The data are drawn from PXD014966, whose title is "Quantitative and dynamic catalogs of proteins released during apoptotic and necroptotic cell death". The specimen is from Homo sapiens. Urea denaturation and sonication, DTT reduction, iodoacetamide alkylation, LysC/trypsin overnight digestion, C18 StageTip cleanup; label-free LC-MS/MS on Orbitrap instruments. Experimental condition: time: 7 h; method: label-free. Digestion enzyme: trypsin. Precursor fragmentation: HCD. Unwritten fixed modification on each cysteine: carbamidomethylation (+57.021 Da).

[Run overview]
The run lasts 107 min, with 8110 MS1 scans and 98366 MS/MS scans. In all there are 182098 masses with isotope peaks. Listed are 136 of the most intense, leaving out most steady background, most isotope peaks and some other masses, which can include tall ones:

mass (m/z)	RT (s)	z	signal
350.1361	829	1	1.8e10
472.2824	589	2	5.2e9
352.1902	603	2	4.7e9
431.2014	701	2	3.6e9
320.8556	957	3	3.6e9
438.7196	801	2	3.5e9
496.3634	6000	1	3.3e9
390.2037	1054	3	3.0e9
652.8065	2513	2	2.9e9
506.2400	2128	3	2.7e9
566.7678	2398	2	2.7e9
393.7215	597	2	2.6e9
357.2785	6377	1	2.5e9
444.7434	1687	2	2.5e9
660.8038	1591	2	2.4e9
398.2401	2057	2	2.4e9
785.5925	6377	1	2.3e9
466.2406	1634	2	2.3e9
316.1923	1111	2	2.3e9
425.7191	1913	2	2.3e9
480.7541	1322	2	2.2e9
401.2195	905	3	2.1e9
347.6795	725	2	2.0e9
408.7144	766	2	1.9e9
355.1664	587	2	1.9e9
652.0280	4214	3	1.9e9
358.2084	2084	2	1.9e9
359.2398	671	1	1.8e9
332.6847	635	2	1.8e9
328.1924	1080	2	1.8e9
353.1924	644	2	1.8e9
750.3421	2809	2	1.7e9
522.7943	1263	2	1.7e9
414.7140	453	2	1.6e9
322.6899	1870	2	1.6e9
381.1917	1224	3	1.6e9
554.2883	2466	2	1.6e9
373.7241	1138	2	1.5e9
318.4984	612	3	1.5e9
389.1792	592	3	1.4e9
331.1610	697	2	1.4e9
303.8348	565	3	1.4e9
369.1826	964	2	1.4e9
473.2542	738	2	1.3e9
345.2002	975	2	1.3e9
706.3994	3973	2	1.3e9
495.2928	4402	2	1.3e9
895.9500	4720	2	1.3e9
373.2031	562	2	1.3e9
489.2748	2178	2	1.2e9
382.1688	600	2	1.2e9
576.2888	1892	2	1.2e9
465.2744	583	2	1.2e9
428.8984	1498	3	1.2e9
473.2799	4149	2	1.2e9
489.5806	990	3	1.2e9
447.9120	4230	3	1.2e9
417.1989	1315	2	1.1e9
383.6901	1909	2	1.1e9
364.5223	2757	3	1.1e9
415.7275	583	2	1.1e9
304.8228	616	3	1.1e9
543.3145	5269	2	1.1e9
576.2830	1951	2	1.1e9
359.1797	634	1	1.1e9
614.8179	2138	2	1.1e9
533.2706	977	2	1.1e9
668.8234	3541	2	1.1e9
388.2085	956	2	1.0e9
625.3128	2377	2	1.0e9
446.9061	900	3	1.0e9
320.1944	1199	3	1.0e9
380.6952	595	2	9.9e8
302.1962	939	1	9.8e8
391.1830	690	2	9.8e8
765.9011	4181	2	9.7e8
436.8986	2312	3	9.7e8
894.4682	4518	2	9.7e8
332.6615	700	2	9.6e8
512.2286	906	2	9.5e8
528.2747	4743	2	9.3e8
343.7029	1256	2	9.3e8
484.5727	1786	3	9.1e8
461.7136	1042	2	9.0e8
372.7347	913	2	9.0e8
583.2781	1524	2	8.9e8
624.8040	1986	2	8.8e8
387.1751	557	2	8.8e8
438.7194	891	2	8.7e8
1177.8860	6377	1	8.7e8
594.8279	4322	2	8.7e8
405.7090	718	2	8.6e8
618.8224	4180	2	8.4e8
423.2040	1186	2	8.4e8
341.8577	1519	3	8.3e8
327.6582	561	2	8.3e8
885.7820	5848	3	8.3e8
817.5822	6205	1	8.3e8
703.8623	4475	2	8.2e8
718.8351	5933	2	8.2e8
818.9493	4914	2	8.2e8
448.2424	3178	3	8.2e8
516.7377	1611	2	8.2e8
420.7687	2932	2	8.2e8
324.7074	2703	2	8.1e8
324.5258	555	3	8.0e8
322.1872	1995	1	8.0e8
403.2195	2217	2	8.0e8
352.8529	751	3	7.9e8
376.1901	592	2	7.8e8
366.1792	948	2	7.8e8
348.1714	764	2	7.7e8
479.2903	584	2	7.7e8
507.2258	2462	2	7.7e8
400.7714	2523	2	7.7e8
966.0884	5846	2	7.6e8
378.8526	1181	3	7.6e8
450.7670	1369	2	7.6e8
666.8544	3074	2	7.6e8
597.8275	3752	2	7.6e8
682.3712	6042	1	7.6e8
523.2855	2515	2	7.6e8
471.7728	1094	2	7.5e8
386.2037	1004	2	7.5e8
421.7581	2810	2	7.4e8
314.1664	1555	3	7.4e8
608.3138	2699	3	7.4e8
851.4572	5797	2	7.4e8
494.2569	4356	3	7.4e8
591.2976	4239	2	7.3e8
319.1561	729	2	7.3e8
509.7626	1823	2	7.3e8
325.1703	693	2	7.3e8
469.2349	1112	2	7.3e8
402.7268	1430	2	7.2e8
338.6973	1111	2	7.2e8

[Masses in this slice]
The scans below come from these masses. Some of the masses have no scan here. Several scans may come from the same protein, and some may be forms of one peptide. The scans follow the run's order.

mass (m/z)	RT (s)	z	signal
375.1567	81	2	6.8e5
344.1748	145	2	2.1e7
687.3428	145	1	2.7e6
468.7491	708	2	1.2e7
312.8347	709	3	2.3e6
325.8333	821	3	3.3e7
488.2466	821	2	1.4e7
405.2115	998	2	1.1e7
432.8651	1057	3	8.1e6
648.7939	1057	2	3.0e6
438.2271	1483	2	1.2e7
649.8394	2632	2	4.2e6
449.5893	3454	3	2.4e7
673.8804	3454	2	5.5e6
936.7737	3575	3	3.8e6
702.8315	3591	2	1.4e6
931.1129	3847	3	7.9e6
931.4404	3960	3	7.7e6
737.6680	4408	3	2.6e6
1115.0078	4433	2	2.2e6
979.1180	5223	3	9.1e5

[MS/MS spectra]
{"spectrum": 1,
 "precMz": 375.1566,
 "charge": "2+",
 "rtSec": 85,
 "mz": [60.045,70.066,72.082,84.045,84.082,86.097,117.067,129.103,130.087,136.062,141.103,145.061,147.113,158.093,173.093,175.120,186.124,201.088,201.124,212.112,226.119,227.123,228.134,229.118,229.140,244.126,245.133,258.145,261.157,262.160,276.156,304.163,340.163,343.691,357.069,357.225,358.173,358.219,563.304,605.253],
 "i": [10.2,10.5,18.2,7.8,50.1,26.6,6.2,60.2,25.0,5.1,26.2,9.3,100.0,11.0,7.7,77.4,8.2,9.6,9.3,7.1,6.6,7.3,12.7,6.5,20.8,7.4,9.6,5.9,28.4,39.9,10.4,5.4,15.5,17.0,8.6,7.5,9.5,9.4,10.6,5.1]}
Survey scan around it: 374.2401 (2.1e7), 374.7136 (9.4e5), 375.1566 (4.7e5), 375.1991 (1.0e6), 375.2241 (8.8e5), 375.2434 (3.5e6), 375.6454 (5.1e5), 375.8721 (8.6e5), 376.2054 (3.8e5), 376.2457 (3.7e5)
Fragment annotation: 175.12 -> y1 +R; 304.16 -> y2 +E; 605.25 -> y5 +GDE; 145.06 -> b2 +SG; 158.09 -> y1-NH3; 60.05 -> a1; 117.07 -> a2; 84.05 -> Imm-E-H2O
Peptide call: SGGDEER
ID confidence: very likely

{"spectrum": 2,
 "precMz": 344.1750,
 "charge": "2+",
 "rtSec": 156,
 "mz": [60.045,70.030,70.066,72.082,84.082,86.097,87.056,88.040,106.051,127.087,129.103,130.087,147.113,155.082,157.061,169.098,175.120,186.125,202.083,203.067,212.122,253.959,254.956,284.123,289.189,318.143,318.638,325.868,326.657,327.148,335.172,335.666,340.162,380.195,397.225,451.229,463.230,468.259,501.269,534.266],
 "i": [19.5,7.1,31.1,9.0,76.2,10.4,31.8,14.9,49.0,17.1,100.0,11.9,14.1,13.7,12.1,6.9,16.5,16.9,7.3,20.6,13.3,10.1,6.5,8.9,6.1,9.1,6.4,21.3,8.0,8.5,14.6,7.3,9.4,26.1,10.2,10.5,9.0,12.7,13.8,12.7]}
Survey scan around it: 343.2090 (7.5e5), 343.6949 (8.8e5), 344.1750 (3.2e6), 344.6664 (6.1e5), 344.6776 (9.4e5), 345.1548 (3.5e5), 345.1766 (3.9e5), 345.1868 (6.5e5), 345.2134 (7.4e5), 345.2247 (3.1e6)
Fragment annotation: 106.05 -> y1 +S; 186.13 -> b2 +KG; 397.23 -> b4 +PN; 468.26 -> b5 +A; 88.04 -> y1-H2O; 202.08 -> y2-H2O; 203.07 -> y2-NH3; 169.10 -> b2-NH3; 380.20 -> b4-NH3; 451.23 -> b5-NH3; 335.17 -> p-H2O++; 335.67 -> p-NH3++; 340.16 -> GPNA internal; 60.05 -> Imm-S; 70.07 -> Imm-P; 84.08 -> Imm-K-NH3; 87.06 -> Imm-N
Peptide call: KGPNANS
ID confidence: near certain

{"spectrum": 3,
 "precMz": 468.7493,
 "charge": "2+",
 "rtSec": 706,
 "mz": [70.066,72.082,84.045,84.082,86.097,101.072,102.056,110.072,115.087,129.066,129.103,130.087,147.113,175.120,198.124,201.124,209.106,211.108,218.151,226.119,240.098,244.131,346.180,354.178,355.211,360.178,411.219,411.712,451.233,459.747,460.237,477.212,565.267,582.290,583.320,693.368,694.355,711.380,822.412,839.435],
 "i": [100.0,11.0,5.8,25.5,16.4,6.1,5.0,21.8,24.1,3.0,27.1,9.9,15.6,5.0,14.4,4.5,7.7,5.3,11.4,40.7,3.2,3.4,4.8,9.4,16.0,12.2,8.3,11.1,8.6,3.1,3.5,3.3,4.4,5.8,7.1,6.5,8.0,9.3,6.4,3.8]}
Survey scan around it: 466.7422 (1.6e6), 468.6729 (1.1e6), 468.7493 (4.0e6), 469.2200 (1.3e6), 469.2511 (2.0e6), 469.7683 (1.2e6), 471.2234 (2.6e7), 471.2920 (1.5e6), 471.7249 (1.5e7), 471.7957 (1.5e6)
Fragment annotation: 147.11 -> y1 +K; 218.15 -> y2 +A; 355.21 -> y3 +H; 583.32 -> y5 +ID; 711.38 -> y6 +Q; 839.44 -> y7 +Q; 226.12 -> b2 +PQ; 354.18 -> b3 +Q; 582.29 -> b5 +ID; 360.18 -> b6++ +H; 129.10 -> y1-H2O; 130.09 -> y1-NH3; 201.12 -> y2-NH3; 693.37 -> y6-H2O; 694.36 -> y6-NH3; 822.41 -> y7-NH3; 411.22 -> y7-H2O++; 411.71 -> y7-NH3++; 565.27 -> b5-NH3; 198.12 -> a2; 459.75 -> p-H2O++; 460.24 -> p-NH3++; 209.11 -> HA internal; 70.07 -> Imm-P; 84.05 -> Imm-Q-NH3; 84.08 -> Imm-K-NH3; 86.10 -> Imm-L/I; 101.07 -> Imm-Q; 110.07 -> Imm-H
Peptide call: PQQIDHAK
ID confidence: near certain

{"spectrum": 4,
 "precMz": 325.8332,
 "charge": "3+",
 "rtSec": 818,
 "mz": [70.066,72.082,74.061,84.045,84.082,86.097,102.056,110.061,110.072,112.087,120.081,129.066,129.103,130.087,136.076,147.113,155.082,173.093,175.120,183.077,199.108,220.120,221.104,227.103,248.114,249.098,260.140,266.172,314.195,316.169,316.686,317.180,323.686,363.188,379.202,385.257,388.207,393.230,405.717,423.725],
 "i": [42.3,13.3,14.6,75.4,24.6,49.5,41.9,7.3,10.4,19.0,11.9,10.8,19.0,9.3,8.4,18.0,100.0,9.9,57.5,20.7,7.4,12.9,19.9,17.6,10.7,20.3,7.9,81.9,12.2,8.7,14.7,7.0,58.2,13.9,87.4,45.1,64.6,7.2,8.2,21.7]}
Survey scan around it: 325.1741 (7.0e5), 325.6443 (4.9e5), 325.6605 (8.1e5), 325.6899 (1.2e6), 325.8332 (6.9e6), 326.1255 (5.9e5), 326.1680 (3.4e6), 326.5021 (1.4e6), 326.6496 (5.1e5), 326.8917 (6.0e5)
Fragment annotation: 175.12 -> y1 +R; 266.17 -> y4++ +SLR; 323.69 -> y5++ +D; 388.21 -> y6++ +E; 423.73 -> y7++ +A; 314.20 -> y2-NH3; 379.20 -> y6-H2O++; 183.08 -> b2-H2O; 102.06 -> a1; 173.09 -> a2; 84.05 -> Imm-E-H2O; 86.10 -> Imm-L/I; 112.09 -> Imm-R-NH3
Peptide call: EAEDSLRR
ID confidence: near certain

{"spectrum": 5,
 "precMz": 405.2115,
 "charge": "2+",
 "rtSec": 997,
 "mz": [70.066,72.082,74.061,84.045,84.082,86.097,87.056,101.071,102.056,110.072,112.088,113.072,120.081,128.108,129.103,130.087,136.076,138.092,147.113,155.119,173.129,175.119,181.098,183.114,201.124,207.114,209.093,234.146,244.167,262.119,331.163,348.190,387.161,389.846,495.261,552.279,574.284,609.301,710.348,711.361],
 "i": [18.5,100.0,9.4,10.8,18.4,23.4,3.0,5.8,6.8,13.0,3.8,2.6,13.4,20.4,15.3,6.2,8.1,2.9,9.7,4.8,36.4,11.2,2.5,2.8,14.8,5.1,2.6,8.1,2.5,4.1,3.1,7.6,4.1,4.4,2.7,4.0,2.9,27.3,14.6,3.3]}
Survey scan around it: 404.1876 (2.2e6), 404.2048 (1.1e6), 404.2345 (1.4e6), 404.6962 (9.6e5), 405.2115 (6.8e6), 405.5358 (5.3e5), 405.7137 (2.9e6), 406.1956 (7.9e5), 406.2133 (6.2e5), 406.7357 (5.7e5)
Fragment annotation: 147.11 -> y1 +K; 234.15 -> y2 +S; 348.19 -> y3 +N; 495.26 -> y4 +F; 552.28 -> y5 +G; 609.30 -> y6 +G; 710.35 -> y7 +T; 201.12 -> b2 +VT; 129.10 -> y1-H2O; 130.09 -> y1-NH3; 331.16 -> y3-NH3; 183.11 -> b2-H2O; 173.13 -> a2; 262.12 -> FN internal; 72.08 -> Imm-V; 74.06 -> Imm-T; 84.08 -> Imm-K-NH3; 87.06 -> Imm-N; 120.08 -> Imm-F
Peptide call: VTGGFNSK
ID confidence: near certain

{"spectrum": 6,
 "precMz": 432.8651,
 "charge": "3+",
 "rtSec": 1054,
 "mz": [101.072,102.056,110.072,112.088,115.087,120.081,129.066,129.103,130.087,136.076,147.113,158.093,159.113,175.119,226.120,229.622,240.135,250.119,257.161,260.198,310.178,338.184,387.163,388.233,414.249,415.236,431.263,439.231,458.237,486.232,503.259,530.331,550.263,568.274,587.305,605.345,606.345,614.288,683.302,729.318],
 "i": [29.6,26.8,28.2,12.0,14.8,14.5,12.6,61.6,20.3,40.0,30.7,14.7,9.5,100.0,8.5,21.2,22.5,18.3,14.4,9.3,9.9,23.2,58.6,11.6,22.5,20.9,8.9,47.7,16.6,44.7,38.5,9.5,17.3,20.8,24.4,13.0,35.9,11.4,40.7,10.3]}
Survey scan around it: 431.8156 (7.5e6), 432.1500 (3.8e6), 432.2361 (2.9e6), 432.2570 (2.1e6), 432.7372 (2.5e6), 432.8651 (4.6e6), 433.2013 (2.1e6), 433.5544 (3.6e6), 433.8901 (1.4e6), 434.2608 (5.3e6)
Fragment annotation: 175.12 -> y1 +R; 338.18 -> y2 +Y; 439.23 -> y3 +T; 568.27 -> y4 +E; 683.30 -> y5 +D; 387.16 -> b3 +DRD; 486.23 -> b4 +V; 614.29 -> b5 +Q; 729.32 -> b6 +D; 158.09 -> y1-NH3; 550.26 -> y4-H2O; 458.24 -> a4; 101.07 -> Imm-Q; 102.06 -> Imm-E; 112.09 -> Imm-R-NH3; 136.08 -> Imm-Y
Peptide call: DRDVQDETYR
ID confidence: near certain

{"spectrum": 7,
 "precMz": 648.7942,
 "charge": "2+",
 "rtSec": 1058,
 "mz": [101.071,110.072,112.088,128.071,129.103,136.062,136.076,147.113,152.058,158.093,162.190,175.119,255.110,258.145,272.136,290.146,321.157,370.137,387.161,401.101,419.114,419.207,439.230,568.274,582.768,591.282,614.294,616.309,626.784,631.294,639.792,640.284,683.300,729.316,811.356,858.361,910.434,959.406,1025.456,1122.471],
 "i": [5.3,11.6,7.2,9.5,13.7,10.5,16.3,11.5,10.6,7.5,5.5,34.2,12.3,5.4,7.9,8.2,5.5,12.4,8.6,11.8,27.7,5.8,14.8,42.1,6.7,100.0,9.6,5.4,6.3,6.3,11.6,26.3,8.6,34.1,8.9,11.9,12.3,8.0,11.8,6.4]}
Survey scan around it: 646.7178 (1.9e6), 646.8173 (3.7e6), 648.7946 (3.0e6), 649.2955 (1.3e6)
Same neutral mass as scan 6, in a different charge state and at about the same time. Recurring here: that scan's b3, b5, b6, y1, y3, y4 and y5.
Fragment annotation: 175.12 -> y1 +R; 439.23 -> y3 +TY; 568.27 -> y4 +E; 683.30 -> y5 +D; 811.36 -> y6 +Q; 910.43 -> y7 +V; 1025.46 -> y8 +D; 591.28 -> y9++ +R; 272.14 -> b2 +DR; 387.16 -> b3 +D; 614.29 -> b5 +VQ; 729.32 -> b6 +D; 858.36 -> b7 +E; 959.41 -> b8 +T; 1122.47 -> b9 +Y; 158.09 -> y1-NH3; 321.16 -> y2-NH3; 582.77 -> y9-NH3++; 255.11 -> b2-NH3; 370.14 -> b3-NH3; 639.79 -> p-H2O++; 640.28 -> p-NH3++; 101.07 -> Imm-Q; 112.09 -> Imm-R-NH3; 136.08 -> Imm-Y
Peptide call: DRDVQDETYR
ID confidence: near certain

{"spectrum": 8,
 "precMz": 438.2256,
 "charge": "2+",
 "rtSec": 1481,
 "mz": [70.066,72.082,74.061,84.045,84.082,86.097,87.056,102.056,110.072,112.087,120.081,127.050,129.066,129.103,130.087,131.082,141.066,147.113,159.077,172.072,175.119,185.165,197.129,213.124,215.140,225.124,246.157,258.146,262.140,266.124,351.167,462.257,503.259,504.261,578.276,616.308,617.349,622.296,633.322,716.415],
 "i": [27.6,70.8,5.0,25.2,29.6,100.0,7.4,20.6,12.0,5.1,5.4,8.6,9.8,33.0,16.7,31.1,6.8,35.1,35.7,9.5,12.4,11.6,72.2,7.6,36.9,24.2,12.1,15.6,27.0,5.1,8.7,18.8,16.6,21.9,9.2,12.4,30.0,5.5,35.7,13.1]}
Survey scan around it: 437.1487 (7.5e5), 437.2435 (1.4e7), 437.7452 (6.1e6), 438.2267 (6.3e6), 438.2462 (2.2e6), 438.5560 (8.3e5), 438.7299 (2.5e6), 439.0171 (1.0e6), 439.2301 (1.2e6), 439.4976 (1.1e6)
Fragment annotation: 147.11 -> y1 +K; 262.14 -> y2 +D; 462.26 -> y4 +SL; 633.32 -> y6 +GN; 129.10 -> y1-H2O; 130.09 -> y1-NH3; 225.12 -> b2-H2O; 102.06 -> a1; 215.14 -> a2; 84.05 -> Imm-E-H2O; 84.08 -> Imm-K-NH3; 86.10 -> Imm-L/I; 87.06 -> Imm-N
Peptide call: ELGNSLDK
ID confidence: very likely

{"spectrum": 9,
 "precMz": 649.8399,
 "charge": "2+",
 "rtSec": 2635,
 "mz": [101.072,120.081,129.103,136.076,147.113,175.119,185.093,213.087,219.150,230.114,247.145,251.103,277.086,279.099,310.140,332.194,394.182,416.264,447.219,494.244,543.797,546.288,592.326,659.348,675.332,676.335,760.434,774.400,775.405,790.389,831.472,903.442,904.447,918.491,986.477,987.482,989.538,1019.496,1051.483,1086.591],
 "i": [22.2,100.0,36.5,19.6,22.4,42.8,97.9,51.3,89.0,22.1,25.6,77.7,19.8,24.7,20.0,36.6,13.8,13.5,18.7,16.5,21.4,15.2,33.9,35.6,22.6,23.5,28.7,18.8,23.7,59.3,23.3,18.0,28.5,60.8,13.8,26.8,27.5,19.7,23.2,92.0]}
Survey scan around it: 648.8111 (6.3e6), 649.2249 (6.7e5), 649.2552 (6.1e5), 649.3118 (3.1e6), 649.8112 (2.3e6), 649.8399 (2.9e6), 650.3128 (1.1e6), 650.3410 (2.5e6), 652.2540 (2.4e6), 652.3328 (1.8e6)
Fragment annotation: 175.12 -> y1 +R; 760.43 -> y7; 831.47 -> y8 +A; 989.54 -> y10 +AS; 1086.59 -> y11 +P; 543.80 -> y11++; 592.33 -> y12++ +P; 213.09 -> b2 +DP; 310.14 -> b3 +P; 185.09 -> a2; 230.11 -> ASA internal; 101.07 -> Imm-Q
Peptide call: DPPASASQVTGIR
ID confidence: near certain
Likely also present: FVM(ox)EVEVDGQK (2+, m/z 648.81): 147.11 -> y1; 247.15 -> b2; 332.19 -> y3; 394.18 -> b3; 447.22 -> y4; 546.29 -> y5; 675.33 -> y6; 774.40 -> y7; 903.44 -> y8

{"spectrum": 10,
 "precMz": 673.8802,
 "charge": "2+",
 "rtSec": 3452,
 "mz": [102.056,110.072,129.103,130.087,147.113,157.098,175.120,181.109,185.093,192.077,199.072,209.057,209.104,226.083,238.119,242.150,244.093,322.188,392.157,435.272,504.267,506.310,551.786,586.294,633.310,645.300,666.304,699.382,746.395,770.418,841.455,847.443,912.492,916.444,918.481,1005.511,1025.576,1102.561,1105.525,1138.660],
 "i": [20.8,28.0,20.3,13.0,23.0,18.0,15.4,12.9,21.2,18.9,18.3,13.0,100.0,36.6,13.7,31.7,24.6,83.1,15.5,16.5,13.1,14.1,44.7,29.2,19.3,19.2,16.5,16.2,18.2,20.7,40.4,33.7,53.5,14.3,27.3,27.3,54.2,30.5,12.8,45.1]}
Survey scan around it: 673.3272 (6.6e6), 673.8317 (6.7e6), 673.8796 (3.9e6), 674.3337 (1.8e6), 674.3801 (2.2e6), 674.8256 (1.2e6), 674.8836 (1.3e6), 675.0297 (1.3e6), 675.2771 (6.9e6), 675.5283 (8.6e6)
Fragment annotation: 175.12 -> y1 +R; 586.29 -> y6; 699.38 -> y7 +L; 770.42 -> y8 +A; 841.46 -> y9 +A; 912.49 -> y10 +A; 1025.58 -> y11 +L; 1138.66 -> y12 +L; 209.10 -> b2 +AH; 322.19 -> b3 +L; 435.27 -> b4 +L; 506.31 -> b5 +A; 181.11 -> a2; 242.15 -> ALG internal; 102.06 -> Imm-E; 110.07 -> Imm-H
Peptide call: AHLLAAALGPAGER
ID confidence: near certain

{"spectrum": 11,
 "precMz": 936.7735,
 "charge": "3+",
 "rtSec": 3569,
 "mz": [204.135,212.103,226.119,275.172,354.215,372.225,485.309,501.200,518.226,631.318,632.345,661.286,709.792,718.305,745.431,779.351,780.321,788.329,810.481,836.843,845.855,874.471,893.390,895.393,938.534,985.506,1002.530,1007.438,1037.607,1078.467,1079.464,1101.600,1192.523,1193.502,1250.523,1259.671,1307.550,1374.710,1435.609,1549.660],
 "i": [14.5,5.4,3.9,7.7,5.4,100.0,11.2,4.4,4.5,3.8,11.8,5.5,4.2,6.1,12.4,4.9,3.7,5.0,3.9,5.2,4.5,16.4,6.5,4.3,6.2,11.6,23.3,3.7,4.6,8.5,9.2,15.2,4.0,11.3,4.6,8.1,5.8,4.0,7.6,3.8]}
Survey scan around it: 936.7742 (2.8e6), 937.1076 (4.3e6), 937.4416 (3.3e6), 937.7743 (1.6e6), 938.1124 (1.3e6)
Fragment annotation: 204.14 -> y2 +GK; 275.17 -> y3 +A; 372.23 -> y4 +P; 485.31 -> y5 +I; 632.35 -> y6 +M(ox); 745.43 -> y7 +I; 874.47 -> y8 +E; 1002.53 -> y9 +Q; 1101.60 -> y10 +V; 1259.67 -> y12 +GT; 212.10 -> b3 +GGP; 893.39 -> b9; 1007.44 -> b10 +N; 1078.47 -> b11 +A; 1193.50 -> b12 +N(deam); 1250.52 -> b13 +G; 1307.55 -> b14 +G; 1435.61 -> b15 +Q; 718.31 -> b15++; 1549.66 -> b16 +N; 354.22 -> y4-H2O; 938.53 -> y9-CH4SO; 985.51 -> y9-NH3; 1037.61 -> y10-CH4SO; 709.79 -> b15-NH3++; 845.86 -> b18-NH3++; 226.12 -> PAG internal; 518.23 -> QEIM(ox) internal; 1079.46 -> b11 isotope
Peptide call: GGPPGQFHDNAN(deam)GGQNGTVQEIM(ox)IPAGK
ID confidence: very likely

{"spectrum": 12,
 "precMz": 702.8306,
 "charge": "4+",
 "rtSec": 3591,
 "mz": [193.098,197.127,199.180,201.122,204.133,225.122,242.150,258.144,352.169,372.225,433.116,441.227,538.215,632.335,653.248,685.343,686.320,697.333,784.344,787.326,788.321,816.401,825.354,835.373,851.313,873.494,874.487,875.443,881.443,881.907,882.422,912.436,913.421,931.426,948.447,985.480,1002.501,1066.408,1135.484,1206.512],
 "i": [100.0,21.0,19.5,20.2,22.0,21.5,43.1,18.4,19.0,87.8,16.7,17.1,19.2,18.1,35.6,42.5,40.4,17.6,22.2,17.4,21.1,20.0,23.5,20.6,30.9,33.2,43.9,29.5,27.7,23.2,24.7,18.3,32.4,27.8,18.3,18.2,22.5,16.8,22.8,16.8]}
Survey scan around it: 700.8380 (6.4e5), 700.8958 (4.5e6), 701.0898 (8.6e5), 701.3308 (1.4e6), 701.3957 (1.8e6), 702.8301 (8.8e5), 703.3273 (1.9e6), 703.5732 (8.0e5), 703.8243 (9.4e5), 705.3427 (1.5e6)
Fragment annotation: nothing assigned
Peptide call: none found

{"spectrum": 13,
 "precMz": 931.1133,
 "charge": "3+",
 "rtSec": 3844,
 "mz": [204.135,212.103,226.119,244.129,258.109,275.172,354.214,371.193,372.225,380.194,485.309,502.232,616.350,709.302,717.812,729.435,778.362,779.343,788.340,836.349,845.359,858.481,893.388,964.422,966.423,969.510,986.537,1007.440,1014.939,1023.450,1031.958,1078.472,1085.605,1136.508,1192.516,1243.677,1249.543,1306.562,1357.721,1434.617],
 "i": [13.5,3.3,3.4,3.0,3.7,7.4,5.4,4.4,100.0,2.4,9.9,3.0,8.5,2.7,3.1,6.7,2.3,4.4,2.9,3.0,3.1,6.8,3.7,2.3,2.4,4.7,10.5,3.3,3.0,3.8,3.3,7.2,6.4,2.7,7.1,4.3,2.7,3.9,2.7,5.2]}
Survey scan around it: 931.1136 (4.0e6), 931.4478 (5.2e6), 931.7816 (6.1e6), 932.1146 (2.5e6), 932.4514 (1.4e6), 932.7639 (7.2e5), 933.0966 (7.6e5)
Against scan 11, this peptide measures about 16.98 Da lighter. The peaks in common include scan 11's b3, b9, b10, b11, y2, y3, y4 and y5.
Fragment annotation: 204.14 -> y2 +GK; 275.17 -> y3 +A; 372.23 -> y4 +P; 485.31 -> y5 +I; 616.35 -> y6 +M; 729.44 -> y7 +I; 858.48 -> y8 +E; 986.54 -> y9 +Q; 1085.61 -> y10 +V; 1243.68 -> y12 +GT; 1357.72 -> y13 +N; 212.10 -> b3 +GGP; 778.36 -> b8; 893.39 -> b9 +D; 1007.44 -> b10 +N; 1078.47 -> b11 +A; 1192.52 -> b12 +N; 1249.54 -> b13 +G; 1306.56 -> b14 +G; 1434.62 -> b15 +Q; 717.81 -> b15++; 1031.96 -> b21++; 354.21 -> y4-H2O; 969.51 -> y9-NH3; 709.30 -> b15-NH3++; 845.36 -> b18-NH3++; 1023.45 -> b21-NH3++; 226.12 -> PAG internal; 258.11 -> QE internal; 371.19 -> QEI internal; 380.19 -> PPGQ internal; 502.23 -> QEIM internal
Peptide call: GGPPGQFHDNANGGQNGTVQEIMIPAGK
ID confidence: near certain

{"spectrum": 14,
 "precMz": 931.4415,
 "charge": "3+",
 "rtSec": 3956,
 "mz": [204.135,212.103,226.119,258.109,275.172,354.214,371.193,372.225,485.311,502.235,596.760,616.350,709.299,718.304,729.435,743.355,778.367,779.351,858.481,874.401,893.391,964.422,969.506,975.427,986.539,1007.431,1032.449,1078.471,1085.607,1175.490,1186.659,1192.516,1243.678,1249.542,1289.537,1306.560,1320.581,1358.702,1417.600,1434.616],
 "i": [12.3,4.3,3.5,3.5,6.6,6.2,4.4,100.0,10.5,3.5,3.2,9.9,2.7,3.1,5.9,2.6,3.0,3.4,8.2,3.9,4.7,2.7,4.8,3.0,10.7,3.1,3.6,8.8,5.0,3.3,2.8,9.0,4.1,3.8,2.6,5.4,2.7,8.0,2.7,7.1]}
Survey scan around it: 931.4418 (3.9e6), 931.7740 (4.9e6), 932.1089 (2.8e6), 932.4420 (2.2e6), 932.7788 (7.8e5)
Relative to scan 13, this peptide measures about 0.98 Da heavier. The peaks in common include that scan's y4, y5, y6, y7, y8, y9, y10 and y12. Moved by the same mass, divided by the ion's charge: that scan's b21++ to 1032.45, y13 to 1358.70.
Fragment annotation: 204.14 -> y2 +GK; 275.17 -> y3 +A; 372.23 -> y4 +P; 485.31 -> y5 +I; 616.35 -> y6 +M; 729.44 -> y7 +I; 858.48 -> y8 +E; 986.54 -> y9 +Q; 1085.61 -> y10 +V; 1186.66 -> y11 +T; 1243.68 -> y12 +G; 1358.70 -> y13 +N(deam); 212.10 -> b3 +GGP; 778.37 -> b8; 893.39 -> b9 +D; 1007.43 -> b10 +N; 1078.47 -> b11 +A; 1192.52 -> b12 +N; 596.76 -> b12++; 1249.54 -> b13 +G; 1306.56 -> b14 +G; 1434.62 -> b15 +Q; 1032.45 -> b21++; 354.21 -> y4-H2O; 969.51 -> y9-NH3; 1175.49 -> b12-NH3; 1289.54 -> b14-NH3; 1417.60 -> b15-NH3; 709.30 -> b15-NH3++; 226.12 -> PAG internal; 258.11 -> QE internal; 371.19 -> QEI internal; 502.24 -> QEIM internal
Peptide call: GGPPGQFHDNANGGQN(deam)GTVQEIMIPAGK
ID confidence: near certain

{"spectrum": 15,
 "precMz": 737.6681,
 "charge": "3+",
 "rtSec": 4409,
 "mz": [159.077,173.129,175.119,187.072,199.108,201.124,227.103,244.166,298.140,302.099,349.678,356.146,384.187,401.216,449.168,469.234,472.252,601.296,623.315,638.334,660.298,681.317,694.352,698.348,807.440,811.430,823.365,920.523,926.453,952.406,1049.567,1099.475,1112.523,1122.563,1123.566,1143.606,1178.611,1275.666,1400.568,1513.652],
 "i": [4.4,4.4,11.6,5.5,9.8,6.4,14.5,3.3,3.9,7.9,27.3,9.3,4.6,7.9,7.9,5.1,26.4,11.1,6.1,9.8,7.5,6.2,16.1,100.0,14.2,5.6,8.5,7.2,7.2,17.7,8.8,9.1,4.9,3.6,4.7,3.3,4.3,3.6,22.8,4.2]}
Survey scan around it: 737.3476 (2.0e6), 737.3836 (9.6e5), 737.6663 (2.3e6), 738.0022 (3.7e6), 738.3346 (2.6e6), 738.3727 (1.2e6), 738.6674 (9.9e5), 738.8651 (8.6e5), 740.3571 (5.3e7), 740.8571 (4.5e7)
Fragment annotation: 175.12 -> y1 +R; 401.22 -> y3 +PE; 472.25 -> y4 +A; 601.30 -> y5 +E; 698.35 -> y6 +P; 349.68 -> y6++; 811.43 -> y7 +I; 926.45 -> y8 +D; 1112.52 -> y10 +GE; 660.30 -> b6; 823.37 -> b7 +Y; 952.41 -> b8 +E; 1099.48 -> b9 +F; 1400.57 -> b12 +GED; 1513.65 -> b13 +I; 384.19 -> y3-NH3; 681.32 -> y6-NH3; 159.08 -> GT internal; 187.07 -> GE internal; 199.11 -> PE-CO internal; 227.10 -> PE internal; 298.14 -> PEA internal; 302.10 -> GED internal; 449.17 -> FGED internal
Peptide call: KED(-h2o)GTFYEFGEDIPEAPER
ID confidence: toss-up
Competing matches: KEDGT(-h2o)FYEFGEDIPEAPER (long shot); KE(-h2o)DGTFYEFGEDIPEAPER (long shot)
These differ only in where the modification sits.

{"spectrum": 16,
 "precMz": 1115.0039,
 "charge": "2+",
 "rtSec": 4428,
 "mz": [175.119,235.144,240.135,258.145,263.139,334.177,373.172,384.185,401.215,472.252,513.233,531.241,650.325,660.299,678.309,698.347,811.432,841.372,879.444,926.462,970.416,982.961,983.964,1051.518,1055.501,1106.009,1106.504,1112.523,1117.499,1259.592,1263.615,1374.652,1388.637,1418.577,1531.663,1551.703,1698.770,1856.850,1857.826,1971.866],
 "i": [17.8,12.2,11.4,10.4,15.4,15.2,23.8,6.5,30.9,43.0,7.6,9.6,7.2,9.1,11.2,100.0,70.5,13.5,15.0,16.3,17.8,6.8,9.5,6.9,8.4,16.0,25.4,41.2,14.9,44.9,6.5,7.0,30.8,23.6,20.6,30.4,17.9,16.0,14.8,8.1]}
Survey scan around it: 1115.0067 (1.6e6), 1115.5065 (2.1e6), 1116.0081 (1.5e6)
Fragment annotation: 175.12 -> y1 +R; 401.22 -> y3 +PE; 472.25 -> y4 +A; 698.35 -> y6 +PE; 811.43 -> y7 +I; 926.46 -> y8 +D; 1055.50 -> y9 +E; 1112.52 -> y10 +G; 1259.59 -> y11 +F; 1388.64 -> y12 +E; 1551.70 -> y13 +Y; 1698.77 -> y14 +F; 1856.85 -> y16 +GT; 1971.87 -> y17 +D; 258.15 -> b2 +KE; 373.17 -> b3 +D; 531.24 -> b5 +GT; 678.31 -> b6 +F; 841.37 -> b7 +Y; 970.42 -> b8 +E; 1418.58 -> b12; 1531.66 -> b13 +I; 384.19 -> y3-NH3; 240.14 -> b2-H2O; 513.23 -> b5-H2O; 660.30 -> b6-H2O; 1106.01 -> p-H2O++; 1106.50 -> p-H2O++ isotope
Peptide call: KEDGTFYEFGEDIPEAPER
ID confidence: near certain

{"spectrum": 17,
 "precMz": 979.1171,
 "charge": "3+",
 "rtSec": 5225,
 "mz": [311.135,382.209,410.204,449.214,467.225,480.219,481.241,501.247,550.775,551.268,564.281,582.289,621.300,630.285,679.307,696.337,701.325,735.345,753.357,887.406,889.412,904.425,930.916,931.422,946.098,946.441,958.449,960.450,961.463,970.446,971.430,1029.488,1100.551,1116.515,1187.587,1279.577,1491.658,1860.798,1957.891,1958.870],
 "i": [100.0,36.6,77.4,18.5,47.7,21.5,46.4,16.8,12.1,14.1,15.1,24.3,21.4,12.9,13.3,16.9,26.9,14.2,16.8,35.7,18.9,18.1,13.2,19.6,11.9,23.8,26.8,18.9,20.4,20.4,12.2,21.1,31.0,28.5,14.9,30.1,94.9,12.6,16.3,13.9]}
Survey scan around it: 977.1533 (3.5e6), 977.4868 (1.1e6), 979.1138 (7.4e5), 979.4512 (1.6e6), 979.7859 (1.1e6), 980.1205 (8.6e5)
Fragment annotation: 501.25 -> y3 +YYR; 630.29 -> y4 +E; 701.33 -> y5 +A; 887.41 -> y6 +W; 958.45 -> y7 +A; 1029.49 -> y8 +A; 1116.52 -> y9 +S; 1279.58 -> y10 +Y; 1491.66 -> y12 +PD; 930.92 -> y16++; 1957.89 -> y17 +P; 311.14 -> b3 +(pyro)-QAQ; 410.20 -> b4 +V; 481.24 -> b5 +A; 582.29 -> b6 +T; 696.34 -> b8 +GG; 753.36 -> b9 +G; 970.45 -> y17-H2O++; 564.28 -> b6-H2O; 621.30 -> b7-H2O; 679.31 -> b8-NH3; 735.35 -> b9-H2O; 889.41 -> b11-H2O; 960.45 -> b12-H2O; 382.21 -> a4; 467.23 -> PPGSQ internal; 931.42 -> y16++ isotope
Peptide call: (pyro)-QAQVATGGGPGAPPGSQPDYSAAWAEYYR
ID confidence: near certain

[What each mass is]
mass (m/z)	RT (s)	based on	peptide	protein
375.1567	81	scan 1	SGGDEER	PUS1
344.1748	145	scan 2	KGPNANS	FAU
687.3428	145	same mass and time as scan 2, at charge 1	KGPNANS	FAU
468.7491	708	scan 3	PQQIDHAK	KHSRP
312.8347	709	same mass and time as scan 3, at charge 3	PQQIDHAK	KHSRP
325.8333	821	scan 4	EAEDSLRR	NARS1
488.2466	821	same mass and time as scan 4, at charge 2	EAEDSLRR	NARS1
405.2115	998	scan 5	VTGGFNSK	PUS1
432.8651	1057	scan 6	DRDVQDETYR	PUS1
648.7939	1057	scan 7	DRDVQDETYR	PUS1
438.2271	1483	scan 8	ELGNSLDK	PRPF31
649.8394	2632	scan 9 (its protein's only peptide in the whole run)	DPPASASQVTGIR	DNMT1 (rests on one peptide)
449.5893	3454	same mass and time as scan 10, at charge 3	AHLLAAALGPAGER	KBTBD11
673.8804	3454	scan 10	AHLLAAALGPAGER	KBTBD11
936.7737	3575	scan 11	GGPPGQFHDNAN(deam)GGQNGTVQEIM(ox)IPAGK	KHSRP
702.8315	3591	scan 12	not assigned	-
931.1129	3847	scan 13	GGPPGQFHDNANGGQNGTVQEIMIPAGK	KHSRP
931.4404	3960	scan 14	GGPPGQFHDNANGGQN(deam)GTVQEIMIPAGK	KHSRP
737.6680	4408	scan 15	KED(-h2o)GTFYEFGEDIPEAPER (only a guess)	NARS1, if the peptide is right
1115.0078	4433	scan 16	KEDGTFYEFGEDIPEAPER	NARS1
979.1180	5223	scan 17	(pyro)-QAQVATGGGPGAPPGSQPDYSAAWAEYYR	KHSRP

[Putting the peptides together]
- Scans 1, 5, 6 and 7: 3 peptides of Pseudouridylate synthase 1 homolog (PUS1, Q9Y606). These scans cover residues 71-77, 186-193 and 214-223 of its 427 residues.
- Scans 3, 11, 13, 14 and 17: 3 peptides of Far upstream element-binding protein 2 (KHSRP, Q92945). These scans cover residues 217-244, 481-488 and 655-683 of its 711 residues.
- Scans 4 and 16: 2 peptides of Asparagine--tRNA ligase, cytoplasmic (NARS1, O43776). These scans cover residues 84-91 and 407-425 of its 548 residues. Scan 15 may belong here too.